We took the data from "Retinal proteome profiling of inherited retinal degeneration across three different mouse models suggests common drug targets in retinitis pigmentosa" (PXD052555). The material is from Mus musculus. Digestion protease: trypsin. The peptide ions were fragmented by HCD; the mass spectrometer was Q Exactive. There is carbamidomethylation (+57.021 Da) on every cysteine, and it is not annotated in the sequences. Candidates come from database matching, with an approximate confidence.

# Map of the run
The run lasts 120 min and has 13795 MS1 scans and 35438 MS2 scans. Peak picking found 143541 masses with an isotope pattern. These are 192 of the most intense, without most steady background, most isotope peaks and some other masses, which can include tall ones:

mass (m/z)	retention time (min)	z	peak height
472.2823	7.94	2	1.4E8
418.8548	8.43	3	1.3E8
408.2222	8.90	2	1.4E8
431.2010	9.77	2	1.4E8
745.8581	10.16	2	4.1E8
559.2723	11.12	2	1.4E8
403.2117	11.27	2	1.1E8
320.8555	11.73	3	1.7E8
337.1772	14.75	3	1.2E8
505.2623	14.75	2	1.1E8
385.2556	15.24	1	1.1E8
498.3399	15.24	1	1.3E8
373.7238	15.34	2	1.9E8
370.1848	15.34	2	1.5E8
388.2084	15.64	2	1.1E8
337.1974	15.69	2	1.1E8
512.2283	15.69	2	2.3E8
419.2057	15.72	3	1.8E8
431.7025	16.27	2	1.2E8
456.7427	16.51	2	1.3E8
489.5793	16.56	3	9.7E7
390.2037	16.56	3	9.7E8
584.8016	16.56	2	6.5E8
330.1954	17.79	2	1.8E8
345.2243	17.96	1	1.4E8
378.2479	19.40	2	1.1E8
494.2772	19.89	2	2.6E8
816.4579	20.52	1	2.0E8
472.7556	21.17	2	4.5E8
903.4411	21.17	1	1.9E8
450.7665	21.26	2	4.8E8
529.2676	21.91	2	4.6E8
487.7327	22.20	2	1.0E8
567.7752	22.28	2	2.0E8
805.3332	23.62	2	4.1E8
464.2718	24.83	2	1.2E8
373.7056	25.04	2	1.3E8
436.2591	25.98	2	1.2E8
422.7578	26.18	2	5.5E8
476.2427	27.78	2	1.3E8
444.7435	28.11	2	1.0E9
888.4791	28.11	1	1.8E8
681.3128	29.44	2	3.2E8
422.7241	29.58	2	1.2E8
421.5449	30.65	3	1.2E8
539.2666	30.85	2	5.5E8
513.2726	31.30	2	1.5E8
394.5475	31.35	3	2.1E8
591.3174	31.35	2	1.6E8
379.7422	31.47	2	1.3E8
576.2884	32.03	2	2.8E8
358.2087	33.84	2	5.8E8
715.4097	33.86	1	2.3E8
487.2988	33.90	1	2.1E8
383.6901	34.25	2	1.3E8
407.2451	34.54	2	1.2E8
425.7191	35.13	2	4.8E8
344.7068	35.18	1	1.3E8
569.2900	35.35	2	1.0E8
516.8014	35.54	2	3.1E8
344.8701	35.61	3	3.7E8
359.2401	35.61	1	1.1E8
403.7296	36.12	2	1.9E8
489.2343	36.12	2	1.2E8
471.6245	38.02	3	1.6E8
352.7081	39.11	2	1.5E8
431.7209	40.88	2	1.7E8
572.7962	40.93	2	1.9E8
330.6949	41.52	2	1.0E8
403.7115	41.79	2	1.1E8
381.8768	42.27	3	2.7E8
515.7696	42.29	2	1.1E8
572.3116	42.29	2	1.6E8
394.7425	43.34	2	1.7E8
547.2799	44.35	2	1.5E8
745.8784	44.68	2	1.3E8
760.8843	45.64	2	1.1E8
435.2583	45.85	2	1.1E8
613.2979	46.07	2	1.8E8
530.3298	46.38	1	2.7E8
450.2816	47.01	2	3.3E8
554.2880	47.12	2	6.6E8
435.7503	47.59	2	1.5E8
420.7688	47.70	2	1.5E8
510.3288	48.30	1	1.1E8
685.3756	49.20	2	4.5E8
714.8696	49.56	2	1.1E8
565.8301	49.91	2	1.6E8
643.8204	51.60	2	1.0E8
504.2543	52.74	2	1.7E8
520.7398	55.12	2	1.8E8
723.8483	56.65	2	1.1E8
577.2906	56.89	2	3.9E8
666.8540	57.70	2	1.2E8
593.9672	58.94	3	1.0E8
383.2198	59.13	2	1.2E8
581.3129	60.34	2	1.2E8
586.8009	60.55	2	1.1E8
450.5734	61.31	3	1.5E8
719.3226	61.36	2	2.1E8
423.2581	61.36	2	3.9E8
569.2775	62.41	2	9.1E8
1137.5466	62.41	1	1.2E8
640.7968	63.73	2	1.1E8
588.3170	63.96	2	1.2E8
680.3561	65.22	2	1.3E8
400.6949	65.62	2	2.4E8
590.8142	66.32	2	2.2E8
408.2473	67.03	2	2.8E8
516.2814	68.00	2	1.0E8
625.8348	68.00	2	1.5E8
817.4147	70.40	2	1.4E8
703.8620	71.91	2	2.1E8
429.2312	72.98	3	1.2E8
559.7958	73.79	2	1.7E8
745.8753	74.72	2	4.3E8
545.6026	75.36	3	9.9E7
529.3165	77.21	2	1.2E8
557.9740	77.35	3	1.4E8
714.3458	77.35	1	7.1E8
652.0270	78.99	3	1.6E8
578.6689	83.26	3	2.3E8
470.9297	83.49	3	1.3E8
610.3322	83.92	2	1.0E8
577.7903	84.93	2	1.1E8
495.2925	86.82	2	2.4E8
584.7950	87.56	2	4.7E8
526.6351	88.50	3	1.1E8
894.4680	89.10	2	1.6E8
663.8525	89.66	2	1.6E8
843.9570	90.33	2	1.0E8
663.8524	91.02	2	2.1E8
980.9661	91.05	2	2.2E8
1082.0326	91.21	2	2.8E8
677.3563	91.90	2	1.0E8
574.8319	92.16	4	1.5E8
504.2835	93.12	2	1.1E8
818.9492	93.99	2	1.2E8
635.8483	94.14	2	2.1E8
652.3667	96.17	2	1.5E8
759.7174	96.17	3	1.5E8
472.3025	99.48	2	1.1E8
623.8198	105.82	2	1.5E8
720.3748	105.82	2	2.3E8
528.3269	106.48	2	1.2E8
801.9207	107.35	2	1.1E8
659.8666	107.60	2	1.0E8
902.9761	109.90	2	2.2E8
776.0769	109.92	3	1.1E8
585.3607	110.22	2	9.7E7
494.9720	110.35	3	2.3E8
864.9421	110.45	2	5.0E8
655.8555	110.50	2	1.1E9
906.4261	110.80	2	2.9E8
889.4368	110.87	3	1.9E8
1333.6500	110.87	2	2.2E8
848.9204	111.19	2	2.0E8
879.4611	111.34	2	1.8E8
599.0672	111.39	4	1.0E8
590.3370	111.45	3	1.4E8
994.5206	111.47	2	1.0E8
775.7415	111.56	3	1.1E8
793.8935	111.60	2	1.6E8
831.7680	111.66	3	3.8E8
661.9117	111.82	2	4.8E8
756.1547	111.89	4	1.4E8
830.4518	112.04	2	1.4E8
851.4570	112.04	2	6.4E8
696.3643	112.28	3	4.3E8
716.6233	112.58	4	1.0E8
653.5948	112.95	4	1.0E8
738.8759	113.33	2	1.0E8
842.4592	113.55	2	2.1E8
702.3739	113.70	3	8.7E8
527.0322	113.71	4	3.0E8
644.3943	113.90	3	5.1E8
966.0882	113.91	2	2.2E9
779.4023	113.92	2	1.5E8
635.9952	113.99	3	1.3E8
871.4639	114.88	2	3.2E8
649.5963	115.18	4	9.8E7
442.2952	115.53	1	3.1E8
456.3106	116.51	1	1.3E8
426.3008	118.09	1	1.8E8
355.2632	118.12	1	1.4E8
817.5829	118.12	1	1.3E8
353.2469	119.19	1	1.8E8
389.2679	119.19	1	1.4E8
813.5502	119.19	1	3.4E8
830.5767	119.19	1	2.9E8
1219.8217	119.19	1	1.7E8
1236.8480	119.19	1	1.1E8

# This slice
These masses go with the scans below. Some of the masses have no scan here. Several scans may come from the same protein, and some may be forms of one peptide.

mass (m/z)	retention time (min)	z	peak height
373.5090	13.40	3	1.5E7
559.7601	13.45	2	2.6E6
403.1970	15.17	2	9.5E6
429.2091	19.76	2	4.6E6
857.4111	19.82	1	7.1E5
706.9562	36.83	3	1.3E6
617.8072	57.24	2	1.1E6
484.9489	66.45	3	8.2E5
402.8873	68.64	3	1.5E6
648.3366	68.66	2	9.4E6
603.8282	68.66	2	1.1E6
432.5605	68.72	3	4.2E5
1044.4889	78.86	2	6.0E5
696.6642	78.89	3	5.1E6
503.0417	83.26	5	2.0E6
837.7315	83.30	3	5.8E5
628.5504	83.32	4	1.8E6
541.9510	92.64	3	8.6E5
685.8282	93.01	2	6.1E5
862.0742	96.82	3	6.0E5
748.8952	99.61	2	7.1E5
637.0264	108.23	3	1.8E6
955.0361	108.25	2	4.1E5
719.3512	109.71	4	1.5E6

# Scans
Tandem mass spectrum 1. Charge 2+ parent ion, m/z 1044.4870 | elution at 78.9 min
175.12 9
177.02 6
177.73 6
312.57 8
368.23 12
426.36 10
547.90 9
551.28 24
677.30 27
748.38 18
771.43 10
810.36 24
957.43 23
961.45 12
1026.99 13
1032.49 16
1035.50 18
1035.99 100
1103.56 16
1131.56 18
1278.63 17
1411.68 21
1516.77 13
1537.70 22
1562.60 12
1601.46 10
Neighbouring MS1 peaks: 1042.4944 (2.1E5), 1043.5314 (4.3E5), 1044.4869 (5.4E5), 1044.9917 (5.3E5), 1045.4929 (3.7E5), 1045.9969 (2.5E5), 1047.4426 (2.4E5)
Annotation:
y(4)+: 551.28
y(7)+ +GSD: 810.36
y(8)+ +F: 957.43
y(13)+: 1411.68
b(5)+: 677.30
b(8)+ +GQV: 961.45
b(9)+ +A: 1032.49
b(10)+ +V: 1131.56
b(11)+ +F: 1278.63
b(14)+ +GSD: 1537.70
a(10)+: 1103.56
p-H2O++: 1035.50
p-NH3++: 1035.99
Top candidate: QNRYDGQVAVFGSDFQEK (confidence 90%)
From: Ubiquitin-like modifier-activating enzyme 1 (Uba1, Q02053)

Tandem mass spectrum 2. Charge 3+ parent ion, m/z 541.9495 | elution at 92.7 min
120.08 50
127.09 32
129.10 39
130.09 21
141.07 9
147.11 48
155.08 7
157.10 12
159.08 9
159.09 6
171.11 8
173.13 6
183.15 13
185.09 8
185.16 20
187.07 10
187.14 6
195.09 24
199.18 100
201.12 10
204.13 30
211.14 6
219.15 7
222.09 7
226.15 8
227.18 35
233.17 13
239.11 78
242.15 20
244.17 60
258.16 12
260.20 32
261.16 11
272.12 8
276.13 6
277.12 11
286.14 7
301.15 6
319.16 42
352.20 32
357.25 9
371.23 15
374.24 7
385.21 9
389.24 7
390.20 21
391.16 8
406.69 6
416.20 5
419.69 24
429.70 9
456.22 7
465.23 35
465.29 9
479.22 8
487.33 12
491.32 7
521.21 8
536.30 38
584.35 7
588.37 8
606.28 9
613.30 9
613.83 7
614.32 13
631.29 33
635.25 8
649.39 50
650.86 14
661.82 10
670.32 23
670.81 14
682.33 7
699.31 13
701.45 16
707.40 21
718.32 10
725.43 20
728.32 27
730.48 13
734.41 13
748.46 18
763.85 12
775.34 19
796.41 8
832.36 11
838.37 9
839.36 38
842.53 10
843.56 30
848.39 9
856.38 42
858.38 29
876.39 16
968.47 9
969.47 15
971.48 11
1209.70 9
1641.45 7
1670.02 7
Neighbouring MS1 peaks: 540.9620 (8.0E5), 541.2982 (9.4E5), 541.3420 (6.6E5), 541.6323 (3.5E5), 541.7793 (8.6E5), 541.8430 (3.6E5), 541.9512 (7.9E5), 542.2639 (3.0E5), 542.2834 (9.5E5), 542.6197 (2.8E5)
Annotation:
y(1)+ +K: 147.11
y(2)+ +I: 260.20
y(3)+ +E: 389.24
y(4)+ +F: 536.30
y(5)+ +L: 649.39
y(6)+ +V: 748.46
b(5)+: 631.29
b(6)+ +S: 718.32
b(7)+ +G: 775.34
b(8)+ +T: 876.39
y(1)-H2O+: 129.10
y(1)-NH3+: 130.09
y(3)-H2O+: 371.23
b(2)-NH3++: 127.09
b(8)-H2O+: 858.38
b(8)-H2O++: 429.70
b(9)-H2O++: 479.22
a(8)+: 848.39
internal-LFE: 390.20
Imm-F: 120.08
Top candidate: IRDMDSGTVLFEIK (confidence 99%)
From: Protein unc-119 homolog A (Unc119, Q9Z2R6)

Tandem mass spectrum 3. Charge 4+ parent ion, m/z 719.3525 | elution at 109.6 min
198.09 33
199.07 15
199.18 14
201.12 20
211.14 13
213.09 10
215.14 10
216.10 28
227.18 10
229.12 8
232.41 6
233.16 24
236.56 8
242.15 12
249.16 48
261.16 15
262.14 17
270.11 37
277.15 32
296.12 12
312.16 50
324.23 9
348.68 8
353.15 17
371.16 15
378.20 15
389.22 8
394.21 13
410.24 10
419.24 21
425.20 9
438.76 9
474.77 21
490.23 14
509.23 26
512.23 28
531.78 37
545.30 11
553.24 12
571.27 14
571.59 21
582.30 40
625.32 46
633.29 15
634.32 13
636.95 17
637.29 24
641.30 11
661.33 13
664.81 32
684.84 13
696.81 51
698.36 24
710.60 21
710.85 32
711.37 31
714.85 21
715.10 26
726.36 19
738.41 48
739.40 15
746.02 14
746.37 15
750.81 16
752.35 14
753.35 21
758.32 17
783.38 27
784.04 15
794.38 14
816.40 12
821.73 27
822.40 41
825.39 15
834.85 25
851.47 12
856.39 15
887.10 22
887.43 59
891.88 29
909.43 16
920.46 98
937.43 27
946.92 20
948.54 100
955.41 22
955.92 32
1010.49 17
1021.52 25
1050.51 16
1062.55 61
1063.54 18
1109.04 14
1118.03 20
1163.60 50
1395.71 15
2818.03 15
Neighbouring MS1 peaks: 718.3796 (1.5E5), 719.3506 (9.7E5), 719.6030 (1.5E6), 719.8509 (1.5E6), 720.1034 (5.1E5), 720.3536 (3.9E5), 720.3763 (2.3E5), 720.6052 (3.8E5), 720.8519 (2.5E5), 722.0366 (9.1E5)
Annotation: -
Top candidate: no reliable match

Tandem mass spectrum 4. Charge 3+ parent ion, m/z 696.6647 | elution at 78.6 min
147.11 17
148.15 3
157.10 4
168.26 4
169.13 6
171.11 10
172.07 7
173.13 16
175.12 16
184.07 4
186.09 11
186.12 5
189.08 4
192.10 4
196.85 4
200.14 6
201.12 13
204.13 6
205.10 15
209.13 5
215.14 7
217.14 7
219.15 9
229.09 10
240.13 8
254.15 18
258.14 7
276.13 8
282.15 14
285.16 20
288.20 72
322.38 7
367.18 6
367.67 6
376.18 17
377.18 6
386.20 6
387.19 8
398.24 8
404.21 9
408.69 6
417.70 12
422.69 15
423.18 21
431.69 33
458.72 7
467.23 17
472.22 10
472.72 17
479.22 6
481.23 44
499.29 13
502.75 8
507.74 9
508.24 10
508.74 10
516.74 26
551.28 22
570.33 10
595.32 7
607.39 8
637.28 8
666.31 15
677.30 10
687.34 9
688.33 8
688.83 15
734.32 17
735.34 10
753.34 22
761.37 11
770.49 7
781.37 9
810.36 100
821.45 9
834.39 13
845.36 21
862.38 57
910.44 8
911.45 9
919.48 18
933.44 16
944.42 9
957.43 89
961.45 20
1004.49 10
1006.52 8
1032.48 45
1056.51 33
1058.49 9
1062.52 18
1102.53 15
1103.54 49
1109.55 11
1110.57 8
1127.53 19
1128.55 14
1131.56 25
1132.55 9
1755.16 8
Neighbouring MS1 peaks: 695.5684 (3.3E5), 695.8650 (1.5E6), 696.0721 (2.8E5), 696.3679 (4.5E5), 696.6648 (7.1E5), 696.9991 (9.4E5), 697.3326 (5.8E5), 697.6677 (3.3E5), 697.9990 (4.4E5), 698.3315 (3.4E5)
Same neutral mass as scan 1, at another charge and at about the same time. Recurring here: that scan's b(5)+, b(8)+, b(9)+, b(10)+, y(4)+, y(7)+ and y(8)+.
Annotation:
y(1)+ +K: 147.11
y(3)+ +QE: 404.21
y(4)+ +F: 551.28
y(5)+ +D: 666.31
y(6)+ +S: 753.34
y(6)++: 377.18
y(7)+ +G: 810.36
y(8)+ +F: 957.43
y(8)++: 479.22
y(9)+ +V: 1056.51
y(10)+ +A: 1127.53
b(5)+: 677.30
b(6)+ +G: 734.32
b(6)++: 367.67
b(7)+ +Q: 862.38
b(7)++: 431.69
b(8)+ +V: 961.45
b(8)++: 481.23
b(9)+ +A: 1032.48
b(9)++: 516.74
b(10)+ +V: 1131.56
y(2)-H2O+: 258.14
y(3)-H2O+: 386.20
y(3)-NH3+: 387.19
y(6)-H2O+: 735.34
b(7)-NH3+: 845.36
b(7)-H2O++: 422.69
b(7)-NH3++: 423.18
b(8)-NH3+: 944.42
b(8)-H2O++: 472.22
b(8)-NH3++: 472.72
b(9)-H2O++: 507.74
b(9)-NH3++: 508.24
a(9)+: 1004.49
internal-VA: 171.11
internal-GQ: 186.09
internal-FG: 205.10
internal-FQ: 276.13
internal-GQV: 285.16
Top candidate: QNRYDGQVAVFGSDFQEK (confidence 99%)
From: Ubiquitin-like modifier-activating enzyme 1 (Uba1, Q02053)

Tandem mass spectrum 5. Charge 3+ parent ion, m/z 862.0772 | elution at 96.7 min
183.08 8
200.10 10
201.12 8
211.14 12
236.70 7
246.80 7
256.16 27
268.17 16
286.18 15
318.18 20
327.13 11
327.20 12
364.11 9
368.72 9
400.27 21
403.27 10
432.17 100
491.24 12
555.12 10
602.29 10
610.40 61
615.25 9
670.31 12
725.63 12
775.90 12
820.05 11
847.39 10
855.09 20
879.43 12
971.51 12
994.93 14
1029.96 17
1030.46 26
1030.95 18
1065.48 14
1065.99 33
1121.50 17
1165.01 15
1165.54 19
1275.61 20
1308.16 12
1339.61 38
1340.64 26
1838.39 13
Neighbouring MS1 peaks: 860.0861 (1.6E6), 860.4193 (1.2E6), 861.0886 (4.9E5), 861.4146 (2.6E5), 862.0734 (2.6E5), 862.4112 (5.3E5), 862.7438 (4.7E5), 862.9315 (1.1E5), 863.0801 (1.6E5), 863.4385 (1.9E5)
Annotation:
y(3)+ +PRK: 400.27
y(5)+ +PI: 610.40
y(17)++: 1029.96
y(18)++ +A: 1065.48
y(20)++ +AQ: 1165.01
b(3)+ +AAL: 256.16
b(4)+ +A: 327.20
y(17)++ isotope: 1030.46
y(18)++ isotope: 1065.99
Top candidate: AALAQAADCEVEQWNSDDPIPRK (confidence 90%)
From: Glyoxylate reductase/hydroxypyruvate reductase (Grhpr, Q91Z53)

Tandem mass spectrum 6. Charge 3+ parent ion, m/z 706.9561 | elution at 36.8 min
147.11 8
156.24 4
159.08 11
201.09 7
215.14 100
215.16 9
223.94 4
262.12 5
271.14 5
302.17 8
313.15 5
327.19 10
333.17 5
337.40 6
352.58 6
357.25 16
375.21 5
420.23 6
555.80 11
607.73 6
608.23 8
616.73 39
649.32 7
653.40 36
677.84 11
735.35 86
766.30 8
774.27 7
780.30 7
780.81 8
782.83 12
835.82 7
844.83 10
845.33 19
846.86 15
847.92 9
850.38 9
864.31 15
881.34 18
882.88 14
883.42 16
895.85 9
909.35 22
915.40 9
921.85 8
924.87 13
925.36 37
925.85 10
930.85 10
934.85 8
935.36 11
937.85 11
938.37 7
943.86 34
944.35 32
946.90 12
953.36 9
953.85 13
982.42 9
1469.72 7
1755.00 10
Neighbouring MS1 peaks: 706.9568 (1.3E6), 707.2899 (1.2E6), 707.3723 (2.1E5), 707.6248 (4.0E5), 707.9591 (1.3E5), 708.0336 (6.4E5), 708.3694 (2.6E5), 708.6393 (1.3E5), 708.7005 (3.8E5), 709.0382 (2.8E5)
Annotation:
y(2)+ +PV: 215.14
y(3)+ +S: 302.17
y(16)++: 881.34
y(17)++ +S: 924.87
b(3)+ +AAQ: 271.14
b(12)++: 616.73
b(15)++ +PTE: 780.30
b(16)++ +E: 844.83
b(17)++ +E: 909.35
b(12)-H2O++: 607.73
b(12)-NH3++: 608.23
b(16)-H2O++: 835.82
b(18)-H2O++: 943.86
b(18)-NH3++: 944.35
internal-QSP: 313.15
b(16)++ isotope: 845.33
Top candidate: AAQSPQQHSSGDPTEEESPV with a calcium ion in place of two protons (+37.947 Da); the site is not settled (confidence 40%); other (confidence 60%)
From: Monocarboxylate transporter 1 (Slc16a1, P53986), if the peptide is right

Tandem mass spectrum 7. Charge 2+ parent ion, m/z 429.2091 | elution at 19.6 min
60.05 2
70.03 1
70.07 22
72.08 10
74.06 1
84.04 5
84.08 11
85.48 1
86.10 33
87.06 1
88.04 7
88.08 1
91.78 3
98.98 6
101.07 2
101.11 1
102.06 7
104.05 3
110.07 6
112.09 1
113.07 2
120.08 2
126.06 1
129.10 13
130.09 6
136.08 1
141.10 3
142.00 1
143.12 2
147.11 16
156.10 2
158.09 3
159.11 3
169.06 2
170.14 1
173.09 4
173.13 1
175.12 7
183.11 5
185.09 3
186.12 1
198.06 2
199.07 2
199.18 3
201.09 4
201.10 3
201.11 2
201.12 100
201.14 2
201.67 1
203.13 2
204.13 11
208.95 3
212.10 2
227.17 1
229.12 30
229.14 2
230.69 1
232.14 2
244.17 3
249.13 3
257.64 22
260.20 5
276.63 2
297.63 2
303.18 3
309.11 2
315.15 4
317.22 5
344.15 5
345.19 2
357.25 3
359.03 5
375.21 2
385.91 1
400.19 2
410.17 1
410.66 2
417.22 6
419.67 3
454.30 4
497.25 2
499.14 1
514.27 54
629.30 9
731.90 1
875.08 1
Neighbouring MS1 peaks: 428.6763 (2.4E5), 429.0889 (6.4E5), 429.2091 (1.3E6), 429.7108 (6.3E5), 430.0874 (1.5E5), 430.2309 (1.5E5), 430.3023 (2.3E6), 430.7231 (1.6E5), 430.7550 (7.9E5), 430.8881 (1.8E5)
Annotation:
y(1)+ +R: 175.12
y(2)+ +G: 232.14
y(3)+ +A: 303.18
y(4)+ +N: 417.22
y(5)+ +P: 514.27
y(5)++: 257.64
y(6)+ +D: 629.30
y(6)++: 315.15
b(2)+ +DL: 229.12
b(3)+ +D: 344.15
y(1)-NH3+: 158.09
y(4)-NH3+: 400.19
y(5)-NH3+: 497.25
y(5)-NH3++: 249.13
a(1)+: 88.04
a(2)+: 201.12
internal-PN: 212.10
Imm-P: 70.07
Imm-L/I: 86.10
Imm-N: 87.06
Imm-R-NH3: 112.09
Top candidate: DLDPNAGR (confidence 99%)
From: Protein unc-119 homolog A (Unc119, Q9Z2R6)

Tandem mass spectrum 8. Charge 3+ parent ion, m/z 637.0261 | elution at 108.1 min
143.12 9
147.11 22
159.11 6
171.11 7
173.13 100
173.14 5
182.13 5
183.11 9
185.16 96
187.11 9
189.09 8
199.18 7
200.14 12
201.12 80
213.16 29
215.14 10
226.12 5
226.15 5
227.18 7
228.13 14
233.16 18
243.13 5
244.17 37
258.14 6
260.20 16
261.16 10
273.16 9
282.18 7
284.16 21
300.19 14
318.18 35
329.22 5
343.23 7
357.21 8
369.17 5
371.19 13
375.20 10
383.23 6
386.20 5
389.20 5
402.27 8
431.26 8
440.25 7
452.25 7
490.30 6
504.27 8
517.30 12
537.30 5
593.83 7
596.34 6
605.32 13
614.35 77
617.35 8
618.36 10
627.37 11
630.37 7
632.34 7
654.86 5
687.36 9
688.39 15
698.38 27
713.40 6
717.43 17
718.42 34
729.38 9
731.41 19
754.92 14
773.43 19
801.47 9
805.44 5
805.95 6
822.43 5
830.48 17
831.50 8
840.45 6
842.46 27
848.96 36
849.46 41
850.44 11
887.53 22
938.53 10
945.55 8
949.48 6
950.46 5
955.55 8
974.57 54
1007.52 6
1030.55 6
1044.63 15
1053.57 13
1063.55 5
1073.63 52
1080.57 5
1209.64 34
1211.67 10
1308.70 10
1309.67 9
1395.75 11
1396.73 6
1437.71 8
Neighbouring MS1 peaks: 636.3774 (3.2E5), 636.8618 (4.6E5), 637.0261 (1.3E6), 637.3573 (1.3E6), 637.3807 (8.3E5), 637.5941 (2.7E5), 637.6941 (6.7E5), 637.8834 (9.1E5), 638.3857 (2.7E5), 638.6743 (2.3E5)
Annotation:
y(1)+ +K: 147.11
y(2)+ +I: 260.20
y(4)+ +DE: 504.27
y(5)+ +L: 617.35
y(6)+ +A: 688.39
y(7)+ +L: 801.47
y(8)+ +H: 938.53
y(9)+ +D: 1053.57
y(11)+ +GV: 1209.64
y(11)++: 605.32
y(12)+ +V: 1308.70
y(12)++: 654.86
y(13)+ +S: 1395.75
y(13)++: 698.38
y(14)++ +L: 754.92
y(15)++ +T: 805.44
y(16)++ +S: 848.96
b(2)+ +VI: 213.16
b(3)+ +S: 300.19
y(16)-NH3++: 840.45
b(3)-H2O+: 282.18
b(4)-H2O+: 383.23
a(2)+: 185.16
internal-LSVG: 357.21
internal-VGVD: 371.19
internal-STLS: 389.20
y(15)++ isotope: 805.95
y(16)++ isotope: 849.46
Top candidate: VISTLSVGVDHLALDEIK (confidence 99%)
From: Glyoxylate reductase/hydroxypyruvate reductase (Grhpr, Q91Z53)

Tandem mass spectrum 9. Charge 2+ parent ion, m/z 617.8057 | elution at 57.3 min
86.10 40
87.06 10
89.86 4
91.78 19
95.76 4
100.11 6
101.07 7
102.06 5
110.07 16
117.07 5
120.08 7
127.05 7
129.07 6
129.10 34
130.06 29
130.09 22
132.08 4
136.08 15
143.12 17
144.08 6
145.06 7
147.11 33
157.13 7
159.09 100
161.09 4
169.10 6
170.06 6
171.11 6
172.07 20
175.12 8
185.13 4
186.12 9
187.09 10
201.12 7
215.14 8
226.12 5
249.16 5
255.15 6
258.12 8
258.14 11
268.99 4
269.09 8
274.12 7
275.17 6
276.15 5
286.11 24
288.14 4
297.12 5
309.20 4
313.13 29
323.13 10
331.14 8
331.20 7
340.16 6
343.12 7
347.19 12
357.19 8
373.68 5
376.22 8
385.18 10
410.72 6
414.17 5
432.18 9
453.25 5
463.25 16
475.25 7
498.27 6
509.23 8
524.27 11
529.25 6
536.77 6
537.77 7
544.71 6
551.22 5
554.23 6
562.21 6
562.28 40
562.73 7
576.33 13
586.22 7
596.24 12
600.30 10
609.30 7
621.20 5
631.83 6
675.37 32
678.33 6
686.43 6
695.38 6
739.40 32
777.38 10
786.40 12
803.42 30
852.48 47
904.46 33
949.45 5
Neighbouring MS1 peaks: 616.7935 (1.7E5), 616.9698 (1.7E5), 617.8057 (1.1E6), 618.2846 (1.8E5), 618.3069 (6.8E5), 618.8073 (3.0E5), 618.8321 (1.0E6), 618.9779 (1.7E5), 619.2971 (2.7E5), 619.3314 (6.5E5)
Annotation:
y(1)+ +K: 147.11
y(2)+ +E: 276.15
y(3)+ +A: 347.19
y(4)+ +Q: 475.25
y(5)+ +S: 562.28
y(6)+ +L: 675.37
y(7)+ +Q: 803.42
y(8)+ +T: 904.46
b(2)+ +GS: 145.06
b(3)+ +W: 331.14
b(4)+ +T: 432.18
y(1)-H2O+: 129.10
y(1)-NH3+: 130.09
y(2)-H2O+: 258.14
y(7)-NH3+: 786.40
y(9)-H2O++: 536.77
b(2)-H2O+: 127.05
b(3)-H2O+: 313.13
b(4)-H2O+: 414.17
a(2)+: 117.07
p-NH3++: 609.30
internal-LS: 201.12
internal-SW: 274.12
internal-WT: 288.14
Imm-L/I: 86.10
Imm-Q: 101.07
Imm-E: 102.06
Imm-W: 159.09
Top candidate: GSWTQLSQAEK (confidence 99%)
From: Cytochrome c oxidase subunit 4 isoform 2, mitochondrial (Cox4i2, Q91W29)

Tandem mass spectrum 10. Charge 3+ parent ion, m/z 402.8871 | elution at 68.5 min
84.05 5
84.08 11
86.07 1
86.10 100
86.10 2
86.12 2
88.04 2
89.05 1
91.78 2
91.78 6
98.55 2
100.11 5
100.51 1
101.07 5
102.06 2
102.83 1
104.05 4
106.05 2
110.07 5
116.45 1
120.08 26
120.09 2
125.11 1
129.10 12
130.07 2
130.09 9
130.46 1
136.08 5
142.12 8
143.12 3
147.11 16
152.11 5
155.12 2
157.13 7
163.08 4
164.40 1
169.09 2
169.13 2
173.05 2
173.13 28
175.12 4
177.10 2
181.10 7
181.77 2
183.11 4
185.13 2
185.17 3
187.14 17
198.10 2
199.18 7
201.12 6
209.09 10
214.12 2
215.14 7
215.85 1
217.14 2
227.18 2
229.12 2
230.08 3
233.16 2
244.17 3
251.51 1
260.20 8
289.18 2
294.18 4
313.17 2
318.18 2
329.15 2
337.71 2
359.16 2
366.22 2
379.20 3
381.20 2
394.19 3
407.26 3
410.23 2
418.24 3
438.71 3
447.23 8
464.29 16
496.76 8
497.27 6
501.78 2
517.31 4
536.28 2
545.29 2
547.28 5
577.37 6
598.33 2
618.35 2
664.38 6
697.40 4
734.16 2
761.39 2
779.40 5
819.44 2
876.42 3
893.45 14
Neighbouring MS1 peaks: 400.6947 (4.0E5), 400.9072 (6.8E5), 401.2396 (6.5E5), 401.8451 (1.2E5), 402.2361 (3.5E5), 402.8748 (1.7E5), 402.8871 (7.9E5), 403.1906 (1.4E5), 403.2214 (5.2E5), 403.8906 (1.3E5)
Annotation:
y(1)+ +K: 147.11
y(3)+ +RD: 418.24
y(4)+ +V: 517.31
y(5)+ +F: 664.38
y(6)+ +D: 779.40
y(7)+ +N: 893.45
y(7)++: 447.23
y(8)++ +V: 496.76
y(9)++ +T: 547.28
b(2)+ +LT: 215.14
y(1)-H2O+: 129.10
y(1)-NH3+: 130.09
y(6)-H2O+: 761.39
y(6)-H2O++: 381.20
y(7)-NH3+: 876.42
y(7)-NH3++: 438.71
a(2)+: 187.14
internal-TV-CO: 173.13
internal-TV-H2O: 183.11
internal-TV: 201.12
internal-VN: 214.12
internal-ND: 230.08
internal-VND: 329.15
Imm-K-NH3: 84.08
Imm-L/I: 86.10
Imm-D: 88.04
Imm-F: 120.08
Top candidate: LTVNDFVRDK (confidence 99%)
From: Electrogenic aspartate/glutamate antiporter SLC25A12, mitochondrial (Slc25a12, Q8BH59) (or a close relative)

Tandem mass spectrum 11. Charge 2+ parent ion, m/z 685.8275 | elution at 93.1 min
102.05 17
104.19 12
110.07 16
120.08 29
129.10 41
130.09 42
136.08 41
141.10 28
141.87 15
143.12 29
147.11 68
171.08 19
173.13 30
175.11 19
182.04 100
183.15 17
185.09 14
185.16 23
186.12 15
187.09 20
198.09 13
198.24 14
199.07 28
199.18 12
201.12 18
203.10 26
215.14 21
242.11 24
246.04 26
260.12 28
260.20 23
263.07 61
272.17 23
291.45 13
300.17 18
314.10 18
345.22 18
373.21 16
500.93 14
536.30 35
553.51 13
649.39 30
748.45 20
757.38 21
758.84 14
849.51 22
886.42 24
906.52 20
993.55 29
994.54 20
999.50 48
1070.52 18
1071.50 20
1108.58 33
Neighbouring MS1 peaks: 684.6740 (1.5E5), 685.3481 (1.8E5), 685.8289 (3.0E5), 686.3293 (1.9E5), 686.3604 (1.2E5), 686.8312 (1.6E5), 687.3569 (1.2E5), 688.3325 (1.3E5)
Relative to scan 2, this peptide measures about 253.19 Da lighter. Shared peaks include that scan's y(1)+, y(2)+, y(4)+, y(5)+ and y(6)+.
Annotation:
y(1)+ +K: 147.11
y(2)+ +I: 260.20
y(4)+ +FE: 536.30
y(5)+ +L: 649.39
y(6)+ +V: 748.45
y(7)+ +T: 849.51
y(8)+ +G: 906.52
y(9)+ +S: 993.55
y(10)+ +D: 1108.58
b(2)+ +DM(+15.99): 263.07
y(1)-H2O+: 129.10
y(1)-NH3+: 130.09
b(2)-CH4SO+: 199.07
b(3)-CH4SO+: 314.10
Imm-E: 102.05
Imm-F: 120.08
Top candidate: DM(+15.99)DSGTVLFEIK (confidence 99%)
From: Protein unc-119 homolog A (Unc119, Q9Z2R6)
Probably mixed in: TTGIIETQFSFK (2+, m/z 686.36): b(2)+ 203.10, b(3)+ 260.12, b(4)+ 373.21, y(6)+ 757.38, y(7)+ 886.42

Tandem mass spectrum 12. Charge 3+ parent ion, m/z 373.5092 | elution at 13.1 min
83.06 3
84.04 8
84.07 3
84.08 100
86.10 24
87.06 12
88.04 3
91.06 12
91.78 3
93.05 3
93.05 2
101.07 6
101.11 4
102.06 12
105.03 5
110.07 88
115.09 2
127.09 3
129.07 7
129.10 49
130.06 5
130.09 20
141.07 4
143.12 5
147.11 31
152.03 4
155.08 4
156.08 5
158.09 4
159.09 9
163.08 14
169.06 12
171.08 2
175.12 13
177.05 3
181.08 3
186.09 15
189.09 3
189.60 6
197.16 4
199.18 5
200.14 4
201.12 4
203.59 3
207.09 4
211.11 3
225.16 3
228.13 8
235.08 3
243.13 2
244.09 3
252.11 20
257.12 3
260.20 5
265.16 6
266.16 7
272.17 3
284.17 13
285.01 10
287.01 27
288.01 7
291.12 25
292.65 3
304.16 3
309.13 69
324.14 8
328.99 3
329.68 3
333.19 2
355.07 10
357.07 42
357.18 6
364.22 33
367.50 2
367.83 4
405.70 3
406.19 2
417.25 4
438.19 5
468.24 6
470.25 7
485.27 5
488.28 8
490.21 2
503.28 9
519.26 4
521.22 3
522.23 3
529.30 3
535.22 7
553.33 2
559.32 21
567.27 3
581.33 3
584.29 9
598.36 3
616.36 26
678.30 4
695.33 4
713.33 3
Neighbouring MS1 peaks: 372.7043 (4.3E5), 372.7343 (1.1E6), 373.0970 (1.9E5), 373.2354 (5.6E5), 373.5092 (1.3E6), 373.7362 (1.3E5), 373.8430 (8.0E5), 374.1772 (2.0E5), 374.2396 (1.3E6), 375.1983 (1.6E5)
Annotation:
y(1)+ +K: 147.11
y(2)+ +H: 284.17
y(3)+ +W: 470.25
y(4)+ +N: 584.29
y(4)++: 292.65
y(5)+ +E: 713.33
y(6)++ +P: 405.70
b(2)+ +HN: 252.11
b(3)+ +G: 309.13
b(4)++ +P: 203.59
b(5)+ +E: 535.22
y(1)-H2O+: 129.10
y(1)-NH3+: 130.09
y(2)-H2O+: 266.16
y(5)-H2O+: 695.33
b(2)-NH3+: 235.08
b(3)-H2O+: 291.12
p-H2O+++: 367.50
p-NH3+++: 367.83
internal-NWH: 438.19
Imm-E-H2O: 84.04
Imm-K-NH3: 84.08
Imm-N: 87.06
Imm-K: 101.11
Imm-E: 102.06
Imm-H: 110.07
Imm-W: 159.09
Top candidate: HNGPENWHK (confidence 99%)
From: Carbonic anhydrase 2 (Ca2, P00920)

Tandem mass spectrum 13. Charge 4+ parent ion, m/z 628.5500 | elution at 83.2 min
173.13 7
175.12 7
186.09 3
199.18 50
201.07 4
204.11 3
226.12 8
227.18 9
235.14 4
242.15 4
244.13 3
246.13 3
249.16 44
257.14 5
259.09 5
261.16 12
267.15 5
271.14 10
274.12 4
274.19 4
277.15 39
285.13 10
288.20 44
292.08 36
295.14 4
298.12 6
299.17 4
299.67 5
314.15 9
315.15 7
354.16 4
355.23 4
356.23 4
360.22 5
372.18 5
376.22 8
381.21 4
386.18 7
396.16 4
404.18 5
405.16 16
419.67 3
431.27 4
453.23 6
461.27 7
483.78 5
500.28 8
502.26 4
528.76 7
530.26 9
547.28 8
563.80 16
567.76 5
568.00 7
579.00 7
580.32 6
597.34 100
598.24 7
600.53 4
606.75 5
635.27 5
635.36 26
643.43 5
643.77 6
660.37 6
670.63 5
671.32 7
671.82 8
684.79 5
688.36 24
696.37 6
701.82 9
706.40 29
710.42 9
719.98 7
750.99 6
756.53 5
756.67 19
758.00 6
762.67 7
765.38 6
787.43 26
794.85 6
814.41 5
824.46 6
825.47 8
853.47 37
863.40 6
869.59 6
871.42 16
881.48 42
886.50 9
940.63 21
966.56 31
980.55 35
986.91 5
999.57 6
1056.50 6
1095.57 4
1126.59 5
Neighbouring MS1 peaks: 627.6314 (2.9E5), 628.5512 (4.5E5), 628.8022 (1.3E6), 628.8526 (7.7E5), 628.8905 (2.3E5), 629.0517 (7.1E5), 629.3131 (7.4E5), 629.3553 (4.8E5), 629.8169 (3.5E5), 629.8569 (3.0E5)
Annotation:
y(2)+ +NK: 261.16
y(3)+ +V: 360.22
y(4)+ +T: 461.27
y(5)++ +H: 299.67
y(7)+ +SE: 814.41
y(8)+ +G: 871.42
y(10)+ +GQ: 1056.50
y(10)++: 528.76
y(14)++: 701.82
y(15)++ +W: 794.85
y(18)+++ +HFH: 670.63
b(2)+ +LI: 227.18
b(3)+ +Q: 355.23
y(2)-NH3+: 244.13
y(5)-H2O+: 580.32
b(7)-H2O++: 453.23
a(2)+: 199.18
Top candidate: LIQFHFHWGSSDGQGSEHTVNK (confidence 90%)
From: Carbonic anhydrase 2 (Ca2, P00920)
Probably mixed in: IYVGNLPPDIR (2+, m/z 628.85): y(1)+ 175.12, b(2)+ 277.15, y(2)+ 288.20, b(3)+ 376.22, y(4)+ 500.28, y(5)+ 597.34, b(6)+ 660.37, y(6)+ 710.42, y(7)+ 824.46, y(8)+ 881.48, y(9)+ 980.55

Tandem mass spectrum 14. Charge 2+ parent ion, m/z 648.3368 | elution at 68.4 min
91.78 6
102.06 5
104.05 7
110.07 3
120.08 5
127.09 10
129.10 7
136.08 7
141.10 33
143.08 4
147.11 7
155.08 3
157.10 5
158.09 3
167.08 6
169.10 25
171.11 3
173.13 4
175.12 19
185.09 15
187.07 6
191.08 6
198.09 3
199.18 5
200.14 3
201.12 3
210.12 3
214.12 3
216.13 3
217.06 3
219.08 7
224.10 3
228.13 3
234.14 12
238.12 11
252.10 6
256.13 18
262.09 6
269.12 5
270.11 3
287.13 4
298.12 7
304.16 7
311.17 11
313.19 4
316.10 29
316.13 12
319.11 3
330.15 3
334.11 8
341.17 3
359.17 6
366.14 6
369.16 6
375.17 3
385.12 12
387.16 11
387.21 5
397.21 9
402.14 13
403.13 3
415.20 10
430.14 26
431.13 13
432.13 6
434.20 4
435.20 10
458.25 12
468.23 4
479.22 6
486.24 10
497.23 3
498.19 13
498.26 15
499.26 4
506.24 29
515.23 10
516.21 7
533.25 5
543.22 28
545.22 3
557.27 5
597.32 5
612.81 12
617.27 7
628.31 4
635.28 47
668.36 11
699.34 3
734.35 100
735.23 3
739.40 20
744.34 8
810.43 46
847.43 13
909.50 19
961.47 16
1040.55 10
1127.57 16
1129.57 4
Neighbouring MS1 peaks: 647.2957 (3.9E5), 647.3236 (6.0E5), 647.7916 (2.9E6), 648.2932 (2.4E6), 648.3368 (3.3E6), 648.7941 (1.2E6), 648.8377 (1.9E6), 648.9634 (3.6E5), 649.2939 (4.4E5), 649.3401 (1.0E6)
Annotation:
y(1)+ +K: 147.11
y(2)+ +S: 234.14
y(3)+ +Y: 397.21
y(5)+ +VT: 597.32
y(6)+ +A: 668.36
y(7)+ +A: 739.40
y(8)+ +A: 810.43
y(9)+ +V: 909.50
y(10)+ +M: 1040.55
y(11)+ +S: 1127.57
y(12)++ +P: 612.81
b(2)+ +AP: 169.10
b(3)+ +S: 256.13
b(5)+ +MV: 486.24
b(6)+ +A: 557.27
b(7)+ +A: 628.31
y(1)-H2O+: 129.10
y(2)-H2O+: 216.13
b(3)-H2O+: 238.12
b(4)-H2O+: 369.16
b(5)-H2O+: 468.23
a(2)+: 141.10
a(3)+: 228.13
a(5)+: 458.25
internal-AAA: 214.12
internal-PSM-H2O: 298.12
internal-VAAA: 313.19
internal-PSM: 316.13
internal-PSMV: 415.20
Imm-M: 104.05
Imm-Y: 136.08
Top candidate: APSMVAAAVTYSK (confidence 99%)
From: ATP synthase F(0) complex subunit g, mitochondrial (Atp5mg, Q9CPQ8)

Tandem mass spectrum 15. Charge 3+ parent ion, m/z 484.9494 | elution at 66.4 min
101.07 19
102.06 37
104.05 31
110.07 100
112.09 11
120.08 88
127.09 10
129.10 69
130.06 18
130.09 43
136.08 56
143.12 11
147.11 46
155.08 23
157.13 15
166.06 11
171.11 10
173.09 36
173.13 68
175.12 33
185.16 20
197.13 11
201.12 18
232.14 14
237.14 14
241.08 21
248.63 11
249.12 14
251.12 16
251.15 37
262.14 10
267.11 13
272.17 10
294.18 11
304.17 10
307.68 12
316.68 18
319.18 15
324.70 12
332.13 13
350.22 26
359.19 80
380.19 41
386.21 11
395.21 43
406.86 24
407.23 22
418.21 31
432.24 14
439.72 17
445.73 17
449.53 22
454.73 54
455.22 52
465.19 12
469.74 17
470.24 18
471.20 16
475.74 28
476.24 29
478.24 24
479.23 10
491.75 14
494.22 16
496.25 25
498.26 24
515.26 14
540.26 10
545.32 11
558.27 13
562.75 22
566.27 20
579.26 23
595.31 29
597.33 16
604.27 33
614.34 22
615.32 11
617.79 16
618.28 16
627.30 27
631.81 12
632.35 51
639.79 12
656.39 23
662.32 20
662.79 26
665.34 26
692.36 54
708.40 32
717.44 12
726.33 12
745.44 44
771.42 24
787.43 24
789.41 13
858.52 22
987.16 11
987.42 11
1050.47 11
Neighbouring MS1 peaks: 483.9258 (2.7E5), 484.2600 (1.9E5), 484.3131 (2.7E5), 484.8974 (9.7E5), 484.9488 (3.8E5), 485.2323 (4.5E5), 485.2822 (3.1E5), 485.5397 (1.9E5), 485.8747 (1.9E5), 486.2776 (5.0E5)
Annotation:
y(1)+ +K: 147.11
y(2)+ +D: 262.14
y(3)+ +P: 359.19
y(4)+ +H: 496.25
y(4)++: 248.63
y(5)+ +V: 595.31
y(6)+ +L: 708.40
b(2)+ +FR: 304.17
b(3)+ +Q: 432.24
b(4)+ +L: 545.32
b(5)+ +S: 632.35
b(5)++: 316.68
b(6)+ +I: 745.44
b(7)+ +L: 858.52
y(1)-H2O+: 129.10
y(1)-NH3+: 130.09
y(4)-H2O+: 478.24
y(4)-NH3+: 479.23
b(5)-H2O+: 614.34
b(5)-NH3+: 615.32
b(5)-H2O++: 307.68
a(6)+: 717.44
internal-LVH: 350.22
Imm-Q: 101.07
Imm-H: 110.07
Imm-R-NH3: 112.09
Imm-F: 120.08
Top candidate: FRQLSILVHPDK (confidence 99%)
From: DnaJ homolog subfamily C member 8 (Dnajc8, Q6NZB0)

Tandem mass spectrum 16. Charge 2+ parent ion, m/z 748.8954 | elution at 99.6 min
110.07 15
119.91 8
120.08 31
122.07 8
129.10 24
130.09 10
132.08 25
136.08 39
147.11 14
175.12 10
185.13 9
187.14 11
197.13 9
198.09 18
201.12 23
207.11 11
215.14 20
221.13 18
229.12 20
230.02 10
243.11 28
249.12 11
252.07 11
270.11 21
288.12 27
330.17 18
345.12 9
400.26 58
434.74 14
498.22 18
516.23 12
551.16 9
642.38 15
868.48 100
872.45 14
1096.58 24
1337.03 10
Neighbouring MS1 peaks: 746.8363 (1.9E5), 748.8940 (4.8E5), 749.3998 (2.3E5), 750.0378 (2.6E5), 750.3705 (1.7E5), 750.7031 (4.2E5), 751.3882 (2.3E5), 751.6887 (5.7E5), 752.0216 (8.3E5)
Annotation:
y(1)+ +K: 147.11
y(4)+ +PGV: 400.26
y(6)+ +EL: 642.38
y(8)+ +PE: 868.48
y(8)++: 434.74
y(10)+ +DL: 1096.58
b(3)+ +ADT: 288.12
b(5)+ +LD: 516.23
y(1)-H2O+: 129.10
y(1)-NH3+: 130.09
b(3)-H2O+: 270.11
b(5)-H2O+: 498.22
internal-TL-CO: 187.14
internal-TL-H2O: 197.13
internal-LD-CO: 201.12
internal-TL: 215.14
internal-LD: 229.12
internal-DTL: 330.17
Top candidate: ADTLDLPEELPGVK (confidence 99%)
From: Methylmalonyl-CoA mutase, mitochondrial (Mmut, P16332)

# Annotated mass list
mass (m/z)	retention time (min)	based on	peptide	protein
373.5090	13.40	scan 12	HNGPENWHK	Ca2
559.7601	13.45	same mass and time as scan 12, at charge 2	HNGPENWHK	Ca2
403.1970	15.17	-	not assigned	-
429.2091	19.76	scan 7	DLDPNAGR	Unc119
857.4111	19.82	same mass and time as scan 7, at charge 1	DLDPNAGR	Unc119
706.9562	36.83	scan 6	AAQSPQQHSSGDPTEEESPV and a calcium ion in place of two protons (+37.947 Da), position not fixed by the fragments (only a guess)	Slc16a1, if the peptide is right
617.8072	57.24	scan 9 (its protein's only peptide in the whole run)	GSWTQLSQAEK	Cox4i2 (rests on one peptide)
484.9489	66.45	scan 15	FRQLSILVHPDK	Dnajc8
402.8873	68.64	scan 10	LTVNDFVRDK	Slc25a12 (or a close relative)
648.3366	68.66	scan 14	APSMVAAAVTYSK	Atp5mg
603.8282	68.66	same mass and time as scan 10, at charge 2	LTVNDFVRDK	Slc25a12 (or a close relative)
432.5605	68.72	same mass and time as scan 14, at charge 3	APSMVAAAVTYSK	Atp5mg
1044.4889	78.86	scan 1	QNRYDGQVAVFGSDFQEK	Uba1
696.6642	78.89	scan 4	QNRYDGQVAVFGSDFQEK	Uba1
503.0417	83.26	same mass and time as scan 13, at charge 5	LIQFHFHWGSSDGQGSEHTVNK	Ca2
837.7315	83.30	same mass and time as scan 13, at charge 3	LIQFHFHWGSSDGQGSEHTVNK	Ca2
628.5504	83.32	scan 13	LIQFHFHWGSSDGQGSEHTVNK	Ca2
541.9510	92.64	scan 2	IRDMDSGTVLFEIK	Unc119
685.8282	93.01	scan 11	DM(+15.99)DSGTVLFEIK	Unc119
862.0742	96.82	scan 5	AALAQAADCEVEQWNSDDPIPRK	Grhpr
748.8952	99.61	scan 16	ADTLDLPEELPGVK	Mmut
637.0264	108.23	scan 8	VISTLSVGVDHLALDEIK	Grhpr
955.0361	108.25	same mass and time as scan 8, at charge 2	VISTLSVGVDHLALDEIK	Grhpr
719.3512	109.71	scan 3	not assigned	-

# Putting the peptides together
- Scans 2, 7 and 11: 3 peptides of Protein unc-119 homolog A (Unc119, Q9Z2R6). These scans cover residues 93-106 and 120-127 of its 240 residues.
- Scans 5 and 8: 2 peptides of Glyoxylate reductase/hydroxypyruvate reductase (Grhpr, Q91Z53). These scans cover residues 21-43 and 77-94 of its 328 residues.
- Scans 12 and 13: 2 peptides of Carbonic anhydrase 2 (Ca2, P00920). These scans cover residues 10-18 and 90-111 of its 260 residues.